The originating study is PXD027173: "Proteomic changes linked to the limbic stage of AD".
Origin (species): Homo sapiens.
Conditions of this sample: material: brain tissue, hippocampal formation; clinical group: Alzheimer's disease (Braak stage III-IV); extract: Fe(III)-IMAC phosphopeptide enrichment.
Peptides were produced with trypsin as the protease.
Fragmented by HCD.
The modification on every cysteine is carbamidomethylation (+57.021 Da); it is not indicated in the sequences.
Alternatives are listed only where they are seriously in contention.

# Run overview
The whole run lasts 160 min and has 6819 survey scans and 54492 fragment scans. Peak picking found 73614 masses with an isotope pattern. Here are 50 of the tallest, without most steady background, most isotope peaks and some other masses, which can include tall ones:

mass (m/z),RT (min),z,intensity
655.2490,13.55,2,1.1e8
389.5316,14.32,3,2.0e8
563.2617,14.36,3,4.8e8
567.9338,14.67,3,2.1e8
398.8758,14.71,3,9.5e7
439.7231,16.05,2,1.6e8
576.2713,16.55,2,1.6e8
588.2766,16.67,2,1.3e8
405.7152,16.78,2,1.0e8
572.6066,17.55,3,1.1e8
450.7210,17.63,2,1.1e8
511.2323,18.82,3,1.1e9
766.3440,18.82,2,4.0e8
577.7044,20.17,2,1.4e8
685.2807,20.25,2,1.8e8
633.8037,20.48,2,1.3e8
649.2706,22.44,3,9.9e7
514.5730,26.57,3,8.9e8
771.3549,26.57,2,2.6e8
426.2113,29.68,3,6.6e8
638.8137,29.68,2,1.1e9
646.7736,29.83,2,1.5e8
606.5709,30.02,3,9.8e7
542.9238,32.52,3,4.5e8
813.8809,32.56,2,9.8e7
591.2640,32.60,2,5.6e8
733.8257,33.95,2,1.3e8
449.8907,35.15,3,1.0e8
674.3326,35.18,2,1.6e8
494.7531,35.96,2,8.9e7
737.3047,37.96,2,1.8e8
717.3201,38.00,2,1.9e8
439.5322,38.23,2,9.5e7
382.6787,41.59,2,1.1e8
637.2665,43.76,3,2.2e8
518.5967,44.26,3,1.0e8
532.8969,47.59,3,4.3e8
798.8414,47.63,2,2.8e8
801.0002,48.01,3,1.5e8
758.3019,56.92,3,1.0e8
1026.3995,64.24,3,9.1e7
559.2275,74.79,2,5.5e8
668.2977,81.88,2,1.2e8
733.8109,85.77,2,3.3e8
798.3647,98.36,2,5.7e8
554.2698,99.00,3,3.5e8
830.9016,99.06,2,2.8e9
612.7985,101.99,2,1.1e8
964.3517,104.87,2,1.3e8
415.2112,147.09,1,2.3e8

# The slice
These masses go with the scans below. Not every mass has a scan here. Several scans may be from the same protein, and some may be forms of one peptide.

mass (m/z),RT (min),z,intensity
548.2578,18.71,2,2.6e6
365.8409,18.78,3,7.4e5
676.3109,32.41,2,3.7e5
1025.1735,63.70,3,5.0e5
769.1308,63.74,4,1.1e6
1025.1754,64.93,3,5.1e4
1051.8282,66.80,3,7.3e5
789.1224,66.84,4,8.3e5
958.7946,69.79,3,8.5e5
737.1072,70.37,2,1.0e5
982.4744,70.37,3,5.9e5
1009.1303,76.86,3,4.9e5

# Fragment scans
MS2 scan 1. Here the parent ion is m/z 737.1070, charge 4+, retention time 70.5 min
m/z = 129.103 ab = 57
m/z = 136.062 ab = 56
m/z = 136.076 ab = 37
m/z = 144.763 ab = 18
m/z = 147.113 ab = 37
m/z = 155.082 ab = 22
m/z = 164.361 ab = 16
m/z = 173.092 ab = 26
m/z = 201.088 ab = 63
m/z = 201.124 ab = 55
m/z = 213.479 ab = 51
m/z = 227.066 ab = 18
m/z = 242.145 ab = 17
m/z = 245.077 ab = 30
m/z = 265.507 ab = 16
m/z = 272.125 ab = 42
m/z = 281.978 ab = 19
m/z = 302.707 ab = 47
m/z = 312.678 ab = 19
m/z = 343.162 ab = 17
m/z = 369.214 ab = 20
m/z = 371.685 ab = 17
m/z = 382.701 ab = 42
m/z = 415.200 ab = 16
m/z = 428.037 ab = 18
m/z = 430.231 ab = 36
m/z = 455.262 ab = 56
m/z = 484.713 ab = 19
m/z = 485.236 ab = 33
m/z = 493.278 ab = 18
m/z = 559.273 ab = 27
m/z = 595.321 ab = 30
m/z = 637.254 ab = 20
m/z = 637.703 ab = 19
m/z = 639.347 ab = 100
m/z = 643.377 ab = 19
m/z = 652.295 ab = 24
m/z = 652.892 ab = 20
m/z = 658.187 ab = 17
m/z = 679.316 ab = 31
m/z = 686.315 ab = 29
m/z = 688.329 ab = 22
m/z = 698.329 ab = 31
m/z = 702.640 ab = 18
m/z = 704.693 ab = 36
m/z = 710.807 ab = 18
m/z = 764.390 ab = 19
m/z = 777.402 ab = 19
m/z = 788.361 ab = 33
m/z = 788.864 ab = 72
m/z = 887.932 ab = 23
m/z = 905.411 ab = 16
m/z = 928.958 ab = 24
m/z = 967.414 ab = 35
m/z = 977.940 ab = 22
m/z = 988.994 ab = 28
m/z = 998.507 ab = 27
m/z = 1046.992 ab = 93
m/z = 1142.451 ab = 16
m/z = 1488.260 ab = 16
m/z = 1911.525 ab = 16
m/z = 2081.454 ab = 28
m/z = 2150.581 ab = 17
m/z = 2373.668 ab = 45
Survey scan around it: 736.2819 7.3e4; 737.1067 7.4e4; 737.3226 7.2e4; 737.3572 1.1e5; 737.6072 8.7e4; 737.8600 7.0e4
Leading candidate: AEAAAAPTVAPGPAQPGHVSPTPATTS[Phospho]PGEK (confidence 0.60); or AEAAAAPTVAPGPAQPGHVSPTPAT[Phospho]TSPGEK (confidence 0.15); or AEAAAAPTVAPGPAQPGHVSPTPATT[Phospho]SPGEK (confidence 0.10); or AEAAAAPTVAPGPAQPGHVS[Phospho]PTPATTSPGEK (confidence 0.05)
Too few site-determining ions to place the modification firmly.
Marked peaks (first sequence): y1 at 147.113, y4 at 430.231, y9 at 967.414, y21 2+ at 1046.992, y21 3+ at 698.329, b2 at 201.088, b3 at 272.125, b4 at 343.162, b6 at 485.236, y1-H2O at 129.103, b9-H2O at 764.390, a2 at 173.092, APTV internal at 369.214

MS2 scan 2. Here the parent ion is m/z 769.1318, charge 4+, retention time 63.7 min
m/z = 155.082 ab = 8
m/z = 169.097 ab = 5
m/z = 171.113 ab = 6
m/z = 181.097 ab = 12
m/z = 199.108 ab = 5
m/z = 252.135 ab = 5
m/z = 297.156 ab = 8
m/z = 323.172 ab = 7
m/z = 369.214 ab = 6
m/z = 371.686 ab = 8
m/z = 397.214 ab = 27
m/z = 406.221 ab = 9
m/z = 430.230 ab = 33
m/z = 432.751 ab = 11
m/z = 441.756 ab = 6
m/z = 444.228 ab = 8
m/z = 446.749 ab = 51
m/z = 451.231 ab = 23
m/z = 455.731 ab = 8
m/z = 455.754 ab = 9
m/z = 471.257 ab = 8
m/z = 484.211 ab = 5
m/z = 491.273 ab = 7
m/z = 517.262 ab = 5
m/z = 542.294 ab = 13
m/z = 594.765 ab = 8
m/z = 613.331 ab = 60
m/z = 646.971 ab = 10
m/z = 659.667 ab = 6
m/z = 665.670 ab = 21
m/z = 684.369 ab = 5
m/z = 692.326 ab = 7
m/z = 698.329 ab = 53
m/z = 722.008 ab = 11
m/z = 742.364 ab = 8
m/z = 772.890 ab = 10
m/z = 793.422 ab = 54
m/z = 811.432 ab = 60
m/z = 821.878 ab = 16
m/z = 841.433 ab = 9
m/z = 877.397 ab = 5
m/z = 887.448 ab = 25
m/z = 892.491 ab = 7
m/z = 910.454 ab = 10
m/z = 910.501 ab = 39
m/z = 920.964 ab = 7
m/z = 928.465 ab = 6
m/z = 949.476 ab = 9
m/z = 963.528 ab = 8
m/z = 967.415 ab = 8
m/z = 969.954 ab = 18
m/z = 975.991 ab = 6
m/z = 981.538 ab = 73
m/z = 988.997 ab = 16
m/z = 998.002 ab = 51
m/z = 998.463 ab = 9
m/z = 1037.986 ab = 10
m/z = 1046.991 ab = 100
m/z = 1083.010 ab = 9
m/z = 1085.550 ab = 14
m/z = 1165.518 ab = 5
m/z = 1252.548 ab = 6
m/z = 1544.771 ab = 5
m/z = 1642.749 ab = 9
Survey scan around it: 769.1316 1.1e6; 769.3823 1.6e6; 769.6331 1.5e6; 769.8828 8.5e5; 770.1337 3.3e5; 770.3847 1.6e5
Leading candidate: KAEAAAAPTVAPGPAQPGHVS[Phospho]PTPATTSPGEK (confidence 0.90)
Marked peaks: y4 at 430.230, y5 at 517.262, y9 at 887.448, y9 2+ at 444.228, y11 at 1085.550, y12 at 1252.548, y16 at 1642.749, y16 2+ at 821.878, y19 2+ at 969.954, y19 3+ at 646.971, y20 2+ at 998.463, y21 2+ at 1046.991, y21 3+ at 698.329, y22 3+ at 722.008, b5 at 471.257, b6 at 542.294, b7 at 613.331, b9 at 811.432, b9 2+ at 406.221, b10 at 910.501, b10 2+ at 455.754, b11 at 981.538, b11 2+ at 491.273, b18 2+ at 793.422, y16-H3PO4 at 1544.771, y16-H3PO4 2+ at 772.890, y17-NH3 2+ at 877.397, y19-H3PO4 2+ at 920.964, y20-H3PO4 2+ at 949.476, y21-H3PO4 2+ at 998.002, y21-H2O 2+ at 1037.986, b9-H2O 2+ at 397.214, b10-H2O at 892.491, b10-H2O 2+ at 446.749, b11-H2O at 963.528, PG internal at 155.082, AP internal at 169.097, VA internal at 171.113, PT-H2O internal at 181.097, PT internal at 199.108, PGP internal at 252.135, PAQ internal at 297.156, APGP internal at 323.172, APTV internal at 369.214, PGPAQ internal at 451.231

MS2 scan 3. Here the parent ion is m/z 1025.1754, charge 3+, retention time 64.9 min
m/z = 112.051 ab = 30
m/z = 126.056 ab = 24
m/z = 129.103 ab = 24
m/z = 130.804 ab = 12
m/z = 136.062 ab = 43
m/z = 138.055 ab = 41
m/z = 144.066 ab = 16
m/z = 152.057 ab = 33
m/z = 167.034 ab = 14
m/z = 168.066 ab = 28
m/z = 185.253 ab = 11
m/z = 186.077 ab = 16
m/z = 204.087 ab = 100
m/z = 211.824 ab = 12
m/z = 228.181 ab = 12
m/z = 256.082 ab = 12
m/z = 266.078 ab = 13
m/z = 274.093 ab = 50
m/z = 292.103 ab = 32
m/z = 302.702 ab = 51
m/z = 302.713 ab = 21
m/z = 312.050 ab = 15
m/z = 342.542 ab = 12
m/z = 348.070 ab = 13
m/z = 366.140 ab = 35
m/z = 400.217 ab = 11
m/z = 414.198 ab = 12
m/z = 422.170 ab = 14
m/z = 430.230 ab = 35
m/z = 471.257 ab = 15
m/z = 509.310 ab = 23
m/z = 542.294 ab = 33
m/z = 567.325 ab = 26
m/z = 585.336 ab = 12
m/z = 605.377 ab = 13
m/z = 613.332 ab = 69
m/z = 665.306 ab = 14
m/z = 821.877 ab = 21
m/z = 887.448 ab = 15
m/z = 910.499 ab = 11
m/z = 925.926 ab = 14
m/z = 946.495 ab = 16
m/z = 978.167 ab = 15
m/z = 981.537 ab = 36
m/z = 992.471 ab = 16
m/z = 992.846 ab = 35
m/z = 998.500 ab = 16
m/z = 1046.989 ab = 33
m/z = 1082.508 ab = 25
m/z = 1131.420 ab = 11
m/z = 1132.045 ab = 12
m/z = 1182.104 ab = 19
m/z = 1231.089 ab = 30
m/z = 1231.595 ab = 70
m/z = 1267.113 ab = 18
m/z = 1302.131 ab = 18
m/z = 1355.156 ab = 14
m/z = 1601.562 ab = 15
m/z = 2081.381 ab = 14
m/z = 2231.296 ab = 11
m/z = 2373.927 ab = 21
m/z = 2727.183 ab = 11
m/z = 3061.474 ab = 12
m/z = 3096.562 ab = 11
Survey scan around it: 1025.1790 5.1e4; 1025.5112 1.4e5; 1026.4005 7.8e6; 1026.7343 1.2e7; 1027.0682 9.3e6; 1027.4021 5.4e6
The same neutral mass as scan 2, at another charge. Recurring here: that scan's b6, b7, b10, b11, y4, y9, y16 2+ and y21 2+.
Leading candidate: KAEAAAAPTVAPGPAQPGHVS[Phospho]PTPATTSPGEK (confidence 0.75); or KAEAAAAPTVAPGPAQPGHVSPT[Phospho]PATTSPGEK (confidence 0.10)
Too few site-determining ions to place the modification firmly.
Marked peaks (first sequence): y4 at 430.230, y9 at 887.448, y16 2+ at 821.877, y21 2+ at 1046.989, y22 2+ at 1082.508, y23 2+ at 1132.045, y25 2+ at 1231.089, y27 2+ at 1302.131, b4 at 400.217, b5 at 471.257, b6 at 542.294, b7 at 613.332, b10 at 910.499, b11 at 981.537, y1-H2O at 129.103, y25-H3PO4 2+ at 1182.104, a7 at 585.336, y25 2+ iso1 at 1231.595

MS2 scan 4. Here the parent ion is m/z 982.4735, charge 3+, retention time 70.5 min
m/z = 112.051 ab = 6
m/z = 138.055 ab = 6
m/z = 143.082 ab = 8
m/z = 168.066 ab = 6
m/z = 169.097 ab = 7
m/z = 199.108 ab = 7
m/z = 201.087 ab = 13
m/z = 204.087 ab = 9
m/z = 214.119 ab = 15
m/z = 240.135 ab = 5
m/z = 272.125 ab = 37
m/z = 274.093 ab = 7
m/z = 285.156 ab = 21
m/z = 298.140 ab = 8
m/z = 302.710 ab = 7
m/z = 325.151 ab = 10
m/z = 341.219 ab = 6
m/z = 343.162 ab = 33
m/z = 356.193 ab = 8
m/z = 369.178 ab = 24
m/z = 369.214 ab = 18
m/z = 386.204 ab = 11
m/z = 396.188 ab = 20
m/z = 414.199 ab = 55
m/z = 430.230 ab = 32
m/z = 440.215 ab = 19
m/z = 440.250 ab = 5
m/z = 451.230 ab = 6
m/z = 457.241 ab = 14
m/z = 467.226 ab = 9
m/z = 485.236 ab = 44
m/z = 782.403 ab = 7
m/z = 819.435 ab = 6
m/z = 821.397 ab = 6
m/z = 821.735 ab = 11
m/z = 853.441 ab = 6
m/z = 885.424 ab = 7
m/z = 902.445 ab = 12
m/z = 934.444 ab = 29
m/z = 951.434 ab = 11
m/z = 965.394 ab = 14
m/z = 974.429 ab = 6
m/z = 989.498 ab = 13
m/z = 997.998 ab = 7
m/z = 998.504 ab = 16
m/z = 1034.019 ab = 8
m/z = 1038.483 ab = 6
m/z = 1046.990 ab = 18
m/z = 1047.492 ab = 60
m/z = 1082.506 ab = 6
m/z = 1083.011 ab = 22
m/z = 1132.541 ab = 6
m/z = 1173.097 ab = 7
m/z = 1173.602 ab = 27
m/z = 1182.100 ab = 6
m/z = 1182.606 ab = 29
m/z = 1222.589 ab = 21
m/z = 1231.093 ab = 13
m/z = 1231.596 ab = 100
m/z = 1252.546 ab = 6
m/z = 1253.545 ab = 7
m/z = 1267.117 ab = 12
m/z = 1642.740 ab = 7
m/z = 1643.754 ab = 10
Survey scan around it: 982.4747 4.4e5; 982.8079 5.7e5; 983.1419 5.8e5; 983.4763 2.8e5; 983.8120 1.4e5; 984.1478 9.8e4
Leading candidate: AEAAAAPTVAPGPAQPGHVS[Phospho]PTPATTSPGEK (confidence 0.35); or AEAAAAPTVAPGPAQPGHVSPTPATTS[Phospho]PGEK (confidence 0.30); or AEAAAAPTVAPGPAQPGHVSPT[Phospho]PATTSPGEK (confidence 0.15); or AEAAAAPTVAPGPAQPGHVSPTPATT[Phospho]SPGEK (confidence 0.05)
Too few site-determining ions to place the modification firmly.
Marked peaks (first sequence): y4 at 430.230, y12 at 1252.546, y16 at 1642.740, y21 2+ at 1046.990, y22 2+ at 1082.506, y25 2+ at 1231.093, b2 at 201.087, b3 at 272.125, b4 at 343.162, b5 at 414.199, b6 at 485.236, b9 at 782.403, b10 at 853.441, y21-H3PO4 2+ at 997.998, y21-NH3 2+ at 1038.483, y25-H3PO4 2+ at 1182.100, y25-NH3 2+ at 1222.589, b4-H2O at 325.151, b5-H2O at 396.188, b6-H2O at 467.226, b12-H2O at 989.498, a5 at 386.204, a6 at 457.241, AAA internal at 214.119, AAP internal at 240.135, AAAA internal at 285.156, APTV internal at 369.214, PGPAQ internal at 451.230, y21-H3PO4 2+ iso1 at 998.504, y12 iso1 at 1253.545, y16 iso1 at 1643.754

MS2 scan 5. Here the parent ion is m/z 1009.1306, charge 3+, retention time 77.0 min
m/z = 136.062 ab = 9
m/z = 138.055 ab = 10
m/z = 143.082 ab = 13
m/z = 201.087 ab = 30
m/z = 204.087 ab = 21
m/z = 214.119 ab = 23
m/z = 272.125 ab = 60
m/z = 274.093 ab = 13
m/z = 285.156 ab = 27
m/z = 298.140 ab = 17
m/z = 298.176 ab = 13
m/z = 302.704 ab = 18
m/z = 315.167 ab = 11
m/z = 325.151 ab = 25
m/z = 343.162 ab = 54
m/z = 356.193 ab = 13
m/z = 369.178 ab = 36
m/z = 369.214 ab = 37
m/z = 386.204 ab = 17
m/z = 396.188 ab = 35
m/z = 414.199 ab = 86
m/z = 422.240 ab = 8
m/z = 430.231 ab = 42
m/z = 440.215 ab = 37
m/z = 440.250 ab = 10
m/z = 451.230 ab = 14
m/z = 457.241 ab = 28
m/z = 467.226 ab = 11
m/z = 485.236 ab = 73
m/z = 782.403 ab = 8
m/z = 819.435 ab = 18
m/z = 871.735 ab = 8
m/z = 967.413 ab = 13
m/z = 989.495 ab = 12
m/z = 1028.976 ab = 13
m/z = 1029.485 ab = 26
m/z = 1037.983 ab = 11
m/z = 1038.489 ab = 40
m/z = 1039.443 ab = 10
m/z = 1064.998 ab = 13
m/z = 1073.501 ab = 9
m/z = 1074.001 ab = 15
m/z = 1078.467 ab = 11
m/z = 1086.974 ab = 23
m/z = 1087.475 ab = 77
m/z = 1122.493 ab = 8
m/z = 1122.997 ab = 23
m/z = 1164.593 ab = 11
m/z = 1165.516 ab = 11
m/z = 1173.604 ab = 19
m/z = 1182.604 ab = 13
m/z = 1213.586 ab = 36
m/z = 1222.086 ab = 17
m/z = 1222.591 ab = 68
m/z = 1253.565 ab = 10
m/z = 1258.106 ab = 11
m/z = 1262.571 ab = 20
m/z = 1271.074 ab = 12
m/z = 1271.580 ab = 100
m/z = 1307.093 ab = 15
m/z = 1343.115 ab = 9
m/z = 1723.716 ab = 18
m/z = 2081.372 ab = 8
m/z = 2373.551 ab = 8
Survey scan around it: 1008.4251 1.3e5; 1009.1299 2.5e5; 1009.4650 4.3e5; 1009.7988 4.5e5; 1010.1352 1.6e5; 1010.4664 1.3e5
Leading candidate: AEAAAAPTVAPGPAQPGHVS[Phospho]PTPATTS[Phospho]PGEK (confidence 0.60); or AEAAAAPTVAPGPAQPGHVS[Phospho]PTPAT[Phospho]TSPGEK (confidence 0.15); or AEAAAAPTVAPGPAQPGHVS[Phospho]PTPATT[Phospho]SPGEK (confidence 0.10)
Too few site-determining ions to place the modification firmly.
Marked peaks (first sequence): y4 at 430.231, y9 at 967.413, y11 at 1165.516, y21 2+ at 1086.974, y22 2+ at 1122.493, y25 2+ at 1271.074, b2 at 201.087, b3 at 272.125, b4 at 343.162, b5 at 414.199, b6 at 485.236, b9 at 782.403, y3-H2O at 315.167, y21-H3PO4 2+ at 1037.983, y21-NH3 2+ at 1078.467, y22-H3PO4 2+ at 1073.501, y25-H3PO4 2+ at 1222.086, y25-NH3 2+ at 1262.571, b4-H2O at 325.151, b5-H2O at 396.188, b6-H2O at 467.226, a5 at 386.204, a6 at 457.241, AAA internal at 214.119, AAAA internal at 285.156, PTV internal at 298.176, APTV internal at 369.214, PGPAQ internal at 451.230, y22-H3PO4 2+ iso1 at 1074.001

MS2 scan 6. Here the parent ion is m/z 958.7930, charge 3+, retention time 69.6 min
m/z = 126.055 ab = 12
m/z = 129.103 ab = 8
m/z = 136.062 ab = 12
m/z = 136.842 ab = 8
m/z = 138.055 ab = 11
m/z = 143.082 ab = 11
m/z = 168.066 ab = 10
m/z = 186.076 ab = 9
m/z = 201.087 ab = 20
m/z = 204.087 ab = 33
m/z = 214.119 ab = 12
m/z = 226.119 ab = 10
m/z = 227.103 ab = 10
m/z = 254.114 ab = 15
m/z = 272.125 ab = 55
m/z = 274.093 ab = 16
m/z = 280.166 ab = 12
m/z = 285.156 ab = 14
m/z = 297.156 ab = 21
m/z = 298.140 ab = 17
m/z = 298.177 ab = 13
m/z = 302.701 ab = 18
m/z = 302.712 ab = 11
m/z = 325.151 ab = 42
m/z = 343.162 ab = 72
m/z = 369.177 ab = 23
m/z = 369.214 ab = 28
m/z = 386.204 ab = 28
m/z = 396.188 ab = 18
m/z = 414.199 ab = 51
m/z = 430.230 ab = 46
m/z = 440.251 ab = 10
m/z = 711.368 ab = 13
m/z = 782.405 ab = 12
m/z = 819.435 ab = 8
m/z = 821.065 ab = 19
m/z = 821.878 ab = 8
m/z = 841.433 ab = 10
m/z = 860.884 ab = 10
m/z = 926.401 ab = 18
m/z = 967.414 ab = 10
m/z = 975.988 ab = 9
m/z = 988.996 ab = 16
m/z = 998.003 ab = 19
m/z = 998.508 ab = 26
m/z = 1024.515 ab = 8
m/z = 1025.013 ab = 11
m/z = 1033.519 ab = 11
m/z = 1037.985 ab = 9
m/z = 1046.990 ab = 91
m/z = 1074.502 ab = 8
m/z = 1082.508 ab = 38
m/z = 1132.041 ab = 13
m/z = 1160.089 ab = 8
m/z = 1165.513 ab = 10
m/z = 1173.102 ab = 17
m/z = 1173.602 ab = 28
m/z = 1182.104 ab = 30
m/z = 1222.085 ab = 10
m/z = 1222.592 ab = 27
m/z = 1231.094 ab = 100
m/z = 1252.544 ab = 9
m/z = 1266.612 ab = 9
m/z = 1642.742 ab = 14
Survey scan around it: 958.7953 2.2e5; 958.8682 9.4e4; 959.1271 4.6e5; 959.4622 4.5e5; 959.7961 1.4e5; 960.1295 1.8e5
Compared with scan 2, this peptide measures about 199.14 Da lighter. The peaks in common include that scan's y4, y12, y16, y16 2+ and y21 2+. Shifted by that mass: scan 2's b5 to 272.125 (b3 here), b6 to 343.162 (b4 here), b7 to 414.199 (b5 here), b10 to 711.368 (b8 here), b11 to 782.405 (b9 here).
Leading candidate: EAAAAPTVAPGPAQPGHVSPTPATTS[Phospho]PGEK (confidence 0.60); or EAAAAPTVAPGPAQPGHVSPTPAT[Phospho]TSPGEK (confidence 0.15); or EAAAAPTVAPGPAQPGHVSPTPATT[Phospho]SPGEK (confidence 0.10)
Too few site-determining ions to place the modification firmly.
Marked peaks (first sequence): y4 at 430.230, y9 at 967.414, y11 at 1165.513, y12 at 1252.544, y16 at 1642.742, y16 2+ at 821.878, y21 2+ at 1046.990, y22 2+ at 1082.508, y23 2+ at 1132.041, y25 2+ at 1231.094, y26 2+ at 1266.612, b2 at 201.087, b3 at 272.125, b4 at 343.162, b5 at 414.199, b8 at 711.368, b9 at 782.405, y1-H2O at 129.103, y21-H3PO4 2+ at 998.003, y21-H2O 2+ at 1037.985, y25-H3PO4 2+ at 1182.104, y25-H2O 2+ at 1222.085, b3-H2O at 254.114, b4-H2O at 325.151, b5-H2O at 396.188, a5 at 386.204, AA internal at 143.082, AAA internal at 214.119, QP internal at 226.119, PTV-H2O internal at 280.166, AAAA internal at 285.156, PAQ internal at 297.156, PTV internal at 298.177, APTV internal at 369.214, y21-H3PO4 2+ iso1 at 998.508, y25-H2O 2+ iso1 at 1222.592

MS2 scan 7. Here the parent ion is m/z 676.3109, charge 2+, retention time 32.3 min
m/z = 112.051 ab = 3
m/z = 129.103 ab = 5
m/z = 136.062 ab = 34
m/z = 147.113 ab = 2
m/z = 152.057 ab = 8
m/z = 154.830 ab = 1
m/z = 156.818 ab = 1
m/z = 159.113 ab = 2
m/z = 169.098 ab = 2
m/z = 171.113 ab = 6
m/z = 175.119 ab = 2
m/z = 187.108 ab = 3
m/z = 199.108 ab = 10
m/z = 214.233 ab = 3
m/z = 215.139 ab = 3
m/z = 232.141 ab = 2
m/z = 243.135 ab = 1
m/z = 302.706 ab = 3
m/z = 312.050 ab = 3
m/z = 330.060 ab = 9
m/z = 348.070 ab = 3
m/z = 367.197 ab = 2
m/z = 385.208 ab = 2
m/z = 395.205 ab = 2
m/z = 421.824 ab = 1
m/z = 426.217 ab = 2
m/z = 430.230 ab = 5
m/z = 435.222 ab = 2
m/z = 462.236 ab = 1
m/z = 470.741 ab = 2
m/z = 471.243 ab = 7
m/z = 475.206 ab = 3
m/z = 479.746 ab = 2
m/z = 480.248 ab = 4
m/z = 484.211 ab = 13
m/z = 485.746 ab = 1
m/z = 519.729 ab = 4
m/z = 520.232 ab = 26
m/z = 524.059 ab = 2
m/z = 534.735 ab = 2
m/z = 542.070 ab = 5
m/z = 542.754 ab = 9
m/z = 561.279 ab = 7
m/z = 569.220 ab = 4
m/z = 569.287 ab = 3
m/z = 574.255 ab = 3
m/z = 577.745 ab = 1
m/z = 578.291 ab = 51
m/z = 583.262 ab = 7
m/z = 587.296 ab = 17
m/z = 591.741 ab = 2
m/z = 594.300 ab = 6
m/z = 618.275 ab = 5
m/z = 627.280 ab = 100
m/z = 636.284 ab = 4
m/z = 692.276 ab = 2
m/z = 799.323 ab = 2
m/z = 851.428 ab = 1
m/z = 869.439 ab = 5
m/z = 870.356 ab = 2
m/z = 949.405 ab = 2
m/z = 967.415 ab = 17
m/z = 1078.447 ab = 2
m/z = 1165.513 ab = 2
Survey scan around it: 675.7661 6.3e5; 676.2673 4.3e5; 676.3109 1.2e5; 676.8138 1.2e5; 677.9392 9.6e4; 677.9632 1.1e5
Leading candidate: VSPTPATTS[Phospho]PGEK (confidence 0.70); or VSPTPAT[Phospho]TSPGEK (confidence 0.15); or VSPTPATT[Phospho]SPGEK (confidence 0.15)
Too few site-determining ions to place the modification firmly.
Marked peaks (first sequence): y1 at 147.113, y4 at 430.230, y7 at 799.323, y8 at 870.356, y9 at 967.415, y9 2+ at 484.211, y10 2+ at 534.735, y11 at 1165.513, y11 2+ at 583.262, b2 at 187.108, b4 at 385.208, y1-H2O at 129.103, y9-H3PO4 at 869.439, y9-H2O at 949.405, y9-H3PO4 2+ at 435.222, y9-H2O 2+ at 475.206, y10-H3PO4 2+ at 485.746, y11-H2O 2+ at 574.255, b2-H2O at 169.098, b4-H2O at 367.197, a2 at 159.113

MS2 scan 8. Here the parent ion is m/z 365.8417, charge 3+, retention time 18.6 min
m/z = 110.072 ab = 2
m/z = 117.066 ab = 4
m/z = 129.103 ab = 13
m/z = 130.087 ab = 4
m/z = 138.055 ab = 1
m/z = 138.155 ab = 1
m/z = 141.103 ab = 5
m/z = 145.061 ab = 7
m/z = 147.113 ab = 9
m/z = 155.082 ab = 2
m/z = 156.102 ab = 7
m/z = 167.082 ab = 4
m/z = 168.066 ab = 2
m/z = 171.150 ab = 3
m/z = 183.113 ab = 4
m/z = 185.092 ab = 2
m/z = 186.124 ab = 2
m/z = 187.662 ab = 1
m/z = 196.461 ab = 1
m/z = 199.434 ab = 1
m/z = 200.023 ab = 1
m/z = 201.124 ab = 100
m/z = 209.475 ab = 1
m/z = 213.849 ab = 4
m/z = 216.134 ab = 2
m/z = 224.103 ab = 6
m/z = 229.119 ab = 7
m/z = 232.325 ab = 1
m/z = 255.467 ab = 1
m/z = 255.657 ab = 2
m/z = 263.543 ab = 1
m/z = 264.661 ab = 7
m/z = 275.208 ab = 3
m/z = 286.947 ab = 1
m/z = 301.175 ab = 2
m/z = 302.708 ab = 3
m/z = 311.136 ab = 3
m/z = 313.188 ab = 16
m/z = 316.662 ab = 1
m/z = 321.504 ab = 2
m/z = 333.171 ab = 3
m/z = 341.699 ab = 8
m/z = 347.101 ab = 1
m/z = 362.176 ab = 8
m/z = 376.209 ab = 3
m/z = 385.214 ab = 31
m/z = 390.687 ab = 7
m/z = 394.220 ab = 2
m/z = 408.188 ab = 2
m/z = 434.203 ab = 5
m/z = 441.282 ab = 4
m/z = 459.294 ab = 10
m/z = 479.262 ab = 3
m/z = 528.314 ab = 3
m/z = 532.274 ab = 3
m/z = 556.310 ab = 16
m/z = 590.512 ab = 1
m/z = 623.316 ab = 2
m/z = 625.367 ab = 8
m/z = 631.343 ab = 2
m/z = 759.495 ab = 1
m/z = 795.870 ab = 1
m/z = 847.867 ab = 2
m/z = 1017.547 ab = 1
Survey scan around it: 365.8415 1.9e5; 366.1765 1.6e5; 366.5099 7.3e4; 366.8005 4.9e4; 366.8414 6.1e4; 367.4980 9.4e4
Leading candidate: DISGPS[Phospho]PSKK (confidence 0.99)
Marked peaks: y1 at 147.113, y2 at 275.208, y4 at 459.294, y6 2+ at 362.176, y7 2+ at 390.687, y8 2+ at 434.203, b2 at 229.119, y1-H2O at 129.103, y1-NH3 at 130.087, y4-H2O at 441.282, y5-H3PO4 at 528.314, y5-H3PO4 2+ at 264.661, y6-H3PO4 at 625.367, y6-H3PO4 2+ at 313.188, y7-H3PO4 2+ at 341.699, y8-H3PO4 2+ at 385.214, a2 at 201.124, SG-CO internal at 117.066, SG internal at 145.061, GP internal at 155.082, PS-H2O internal at 167.082, PS internal at 185.092, SK internal at 216.134

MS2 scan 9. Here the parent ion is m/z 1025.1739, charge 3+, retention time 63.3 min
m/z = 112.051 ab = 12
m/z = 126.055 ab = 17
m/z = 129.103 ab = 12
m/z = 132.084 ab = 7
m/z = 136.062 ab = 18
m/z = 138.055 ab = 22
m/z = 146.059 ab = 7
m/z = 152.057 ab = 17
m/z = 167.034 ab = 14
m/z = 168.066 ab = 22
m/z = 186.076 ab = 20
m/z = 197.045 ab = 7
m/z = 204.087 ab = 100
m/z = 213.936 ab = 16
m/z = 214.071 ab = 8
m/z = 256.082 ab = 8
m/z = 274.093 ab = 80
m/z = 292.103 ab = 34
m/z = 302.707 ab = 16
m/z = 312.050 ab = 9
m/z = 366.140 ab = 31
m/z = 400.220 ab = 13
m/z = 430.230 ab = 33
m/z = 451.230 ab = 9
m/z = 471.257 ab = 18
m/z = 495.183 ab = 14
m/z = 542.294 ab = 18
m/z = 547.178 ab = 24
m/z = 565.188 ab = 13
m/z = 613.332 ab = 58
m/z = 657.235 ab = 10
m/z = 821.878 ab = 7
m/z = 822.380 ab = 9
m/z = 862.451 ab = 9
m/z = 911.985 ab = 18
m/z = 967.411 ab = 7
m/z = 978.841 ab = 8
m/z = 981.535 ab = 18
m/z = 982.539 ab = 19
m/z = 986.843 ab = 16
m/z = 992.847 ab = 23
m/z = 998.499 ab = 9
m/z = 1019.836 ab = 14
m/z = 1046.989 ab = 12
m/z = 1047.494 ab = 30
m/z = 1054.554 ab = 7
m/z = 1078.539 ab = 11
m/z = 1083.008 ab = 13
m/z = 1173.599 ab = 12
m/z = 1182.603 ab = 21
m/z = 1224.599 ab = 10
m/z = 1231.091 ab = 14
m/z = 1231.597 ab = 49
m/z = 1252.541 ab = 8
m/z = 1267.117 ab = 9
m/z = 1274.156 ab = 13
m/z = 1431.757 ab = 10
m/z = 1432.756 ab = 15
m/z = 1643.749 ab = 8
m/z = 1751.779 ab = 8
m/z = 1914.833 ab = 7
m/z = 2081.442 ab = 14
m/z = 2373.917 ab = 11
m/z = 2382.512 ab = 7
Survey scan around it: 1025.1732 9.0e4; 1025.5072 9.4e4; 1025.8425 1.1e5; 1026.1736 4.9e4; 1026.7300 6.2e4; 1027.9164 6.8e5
Same neutral mass as scan 2, at another charge and at about the same time. A modification may sit on another residue here, which would move the fragments between the two sites. The peaks in common include scan 2's b5, b6, b7, b11, y4, y12, y16 2+ and y21 2+.
Leading candidate: KAEAAAAPTVAPGPAQPGHVSPTPATTS[Phospho]PGEK (confidence 0.60); or KAEAAAAPTVAPGPAQPGHVSPTPATT[Phospho]SPGEK (confidence 0.15); or KAEAAAAPTVAPGPAQPGHVSPTPAT[Phospho]TSPGEK (confidence 0.10)
Too few site-determining ions to place the modification firmly.
Marked peaks (first sequence): y4 at 430.230, y9 at 967.411, y12 at 1252.541, y16 2+ at 821.878, y21 2+ at 1046.989, y25 2+ at 1231.091, b4 at 400.220, b5 at 471.257, b6 at 542.294, b7 at 613.332, b11 at 981.535, b16 at 1431.757, y1-H2O at 129.103, y16 2+ iso1 at 822.380, b11 iso1 at 982.539, b16 iso1 at 1432.756

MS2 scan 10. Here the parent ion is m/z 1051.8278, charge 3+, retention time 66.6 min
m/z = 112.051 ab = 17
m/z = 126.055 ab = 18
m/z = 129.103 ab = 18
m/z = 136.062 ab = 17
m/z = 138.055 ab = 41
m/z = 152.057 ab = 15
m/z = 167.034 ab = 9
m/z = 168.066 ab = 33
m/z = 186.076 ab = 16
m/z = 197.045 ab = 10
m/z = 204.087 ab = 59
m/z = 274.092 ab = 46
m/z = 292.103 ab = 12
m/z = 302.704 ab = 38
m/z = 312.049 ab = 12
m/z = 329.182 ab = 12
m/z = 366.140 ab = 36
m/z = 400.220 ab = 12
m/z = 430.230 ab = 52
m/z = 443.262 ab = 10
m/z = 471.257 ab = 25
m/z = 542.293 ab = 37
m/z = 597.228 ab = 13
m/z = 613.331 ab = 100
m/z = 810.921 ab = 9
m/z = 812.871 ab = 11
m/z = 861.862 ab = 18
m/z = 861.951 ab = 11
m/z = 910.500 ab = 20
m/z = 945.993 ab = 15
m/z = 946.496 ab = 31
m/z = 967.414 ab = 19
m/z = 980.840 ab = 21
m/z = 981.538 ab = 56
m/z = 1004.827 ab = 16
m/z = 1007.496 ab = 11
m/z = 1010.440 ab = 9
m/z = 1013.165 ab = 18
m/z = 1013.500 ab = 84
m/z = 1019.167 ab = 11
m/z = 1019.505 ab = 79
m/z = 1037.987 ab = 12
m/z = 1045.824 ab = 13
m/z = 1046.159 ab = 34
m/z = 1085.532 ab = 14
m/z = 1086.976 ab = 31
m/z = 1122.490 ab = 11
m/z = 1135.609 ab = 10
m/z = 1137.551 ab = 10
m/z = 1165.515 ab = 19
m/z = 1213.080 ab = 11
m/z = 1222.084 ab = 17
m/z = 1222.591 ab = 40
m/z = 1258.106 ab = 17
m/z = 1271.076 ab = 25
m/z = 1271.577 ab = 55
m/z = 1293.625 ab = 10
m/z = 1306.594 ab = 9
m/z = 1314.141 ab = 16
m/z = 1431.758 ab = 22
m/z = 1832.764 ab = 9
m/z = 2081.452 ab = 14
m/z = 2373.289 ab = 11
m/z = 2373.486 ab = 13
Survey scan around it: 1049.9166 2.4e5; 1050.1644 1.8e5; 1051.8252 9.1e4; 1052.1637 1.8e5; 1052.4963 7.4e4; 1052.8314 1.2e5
Compared with scan 2, the neutral mass is about 79.96 Da heavier. Recurring here: scan 2's b5, b6, b7, b10, b11 and y4. Moved by the same mass, divided by the ion's charge: that scan's y5 to 597.228, y9 to 967.414, y11 to 1165.515, y16 2+ to 861.862, y21 2+ to 1086.976.
Leading candidate: KAEAAAAPTVAPGPAQPGHVS[Phospho]PTPATTS[Phospho]PGEK (confidence 0.85)
Marked peaks: y4 at 430.230, y5 at 597.228, y9 at 967.414, y11 at 1165.515, y16 2+ at 861.862, y21 2+ at 1086.976, y22 2+ at 1122.490, y25 2+ at 1271.076, y26 2+ at 1306.594, b3 at 329.182, b4 at 400.220, b5 at 471.257, b6 at 542.293, b7 at 613.331, b10 at 910.500, b11 at 981.538, b13 at 1135.609, b16 at 1431.758, b19 2+ at 861.951, y1-H2O at 129.103, y16-H3PO4 2+ at 812.871, y17-H2O at 1832.764, y21-H3PO4 2+ at 1037.987, y25-H3PO4 2+ at 1222.084, b21-H3PO4 2+ at 945.993, a5 at 443.262, p-H3PO4 3+ at 1019.167, p-H2O 3+ at 1045.824, p-NH3 3+ at 1046.159, b21-H3PO4 2+ iso1 at 946.496, y25-H3PO4 2+ iso1 at 1222.591, y25 2+ iso1 at 1271.577

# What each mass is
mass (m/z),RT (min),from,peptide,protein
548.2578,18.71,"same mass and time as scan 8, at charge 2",DISGPS[Phospho]PSKK,APIP
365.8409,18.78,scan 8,DISGPS[Phospho]PSKK,APIP
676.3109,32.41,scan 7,VSPTPATTS[Phospho]PGEK (site uncertain),NUMBL
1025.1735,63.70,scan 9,KAEAAAAPTVAPGPAQPGHVSPTPATTS[Phospho]PGEK (site uncertain),NUMBL
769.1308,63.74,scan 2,KAEAAAAPTVAPGPAQPGHVS[Phospho]PTPATTSPGEK,NUMBL
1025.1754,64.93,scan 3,KAEAAAAPTVAPGPAQPGHVS[Phospho]PTPATTSPGEK (site uncertain),NUMBL
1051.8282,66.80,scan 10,KAEAAAAPTVAPGPAQPGHVS[Phospho]PTPATTS[Phospho]PGEK,NUMBL
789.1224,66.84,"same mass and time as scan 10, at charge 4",KAEAAAAPTVAPGPAQPGHVS[Phospho]PTPATTS[Phospho]PGEK,NUMBL
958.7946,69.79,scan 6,EAAAAPTVAPGPAQPGHVSPTPATTS[Phospho]PGEK (site uncertain),NUMBL
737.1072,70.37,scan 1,AEAAAAPTVAPGPAQPGHVSPTPATTS[Phospho]PGEK (site uncertain),NUMBL
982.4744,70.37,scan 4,AEAAAAPTVAPGPAQPGHVS[Phospho]PTPATTSPGEK (site uncertain),NUMBL
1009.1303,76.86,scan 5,AEAAAAPTVAPGPAQPGHVS[Phospho]PTPATTS[Phospho]PGEK (site uncertain),NUMBL

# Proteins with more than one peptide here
- Scans 1, 2, 3, 4, 5, 6, 7, 9 and 10: 4 peptides of Numb-like protein (NUMBL, Q9Y6R0). These scans cover residues 243-274 of its 609 residues.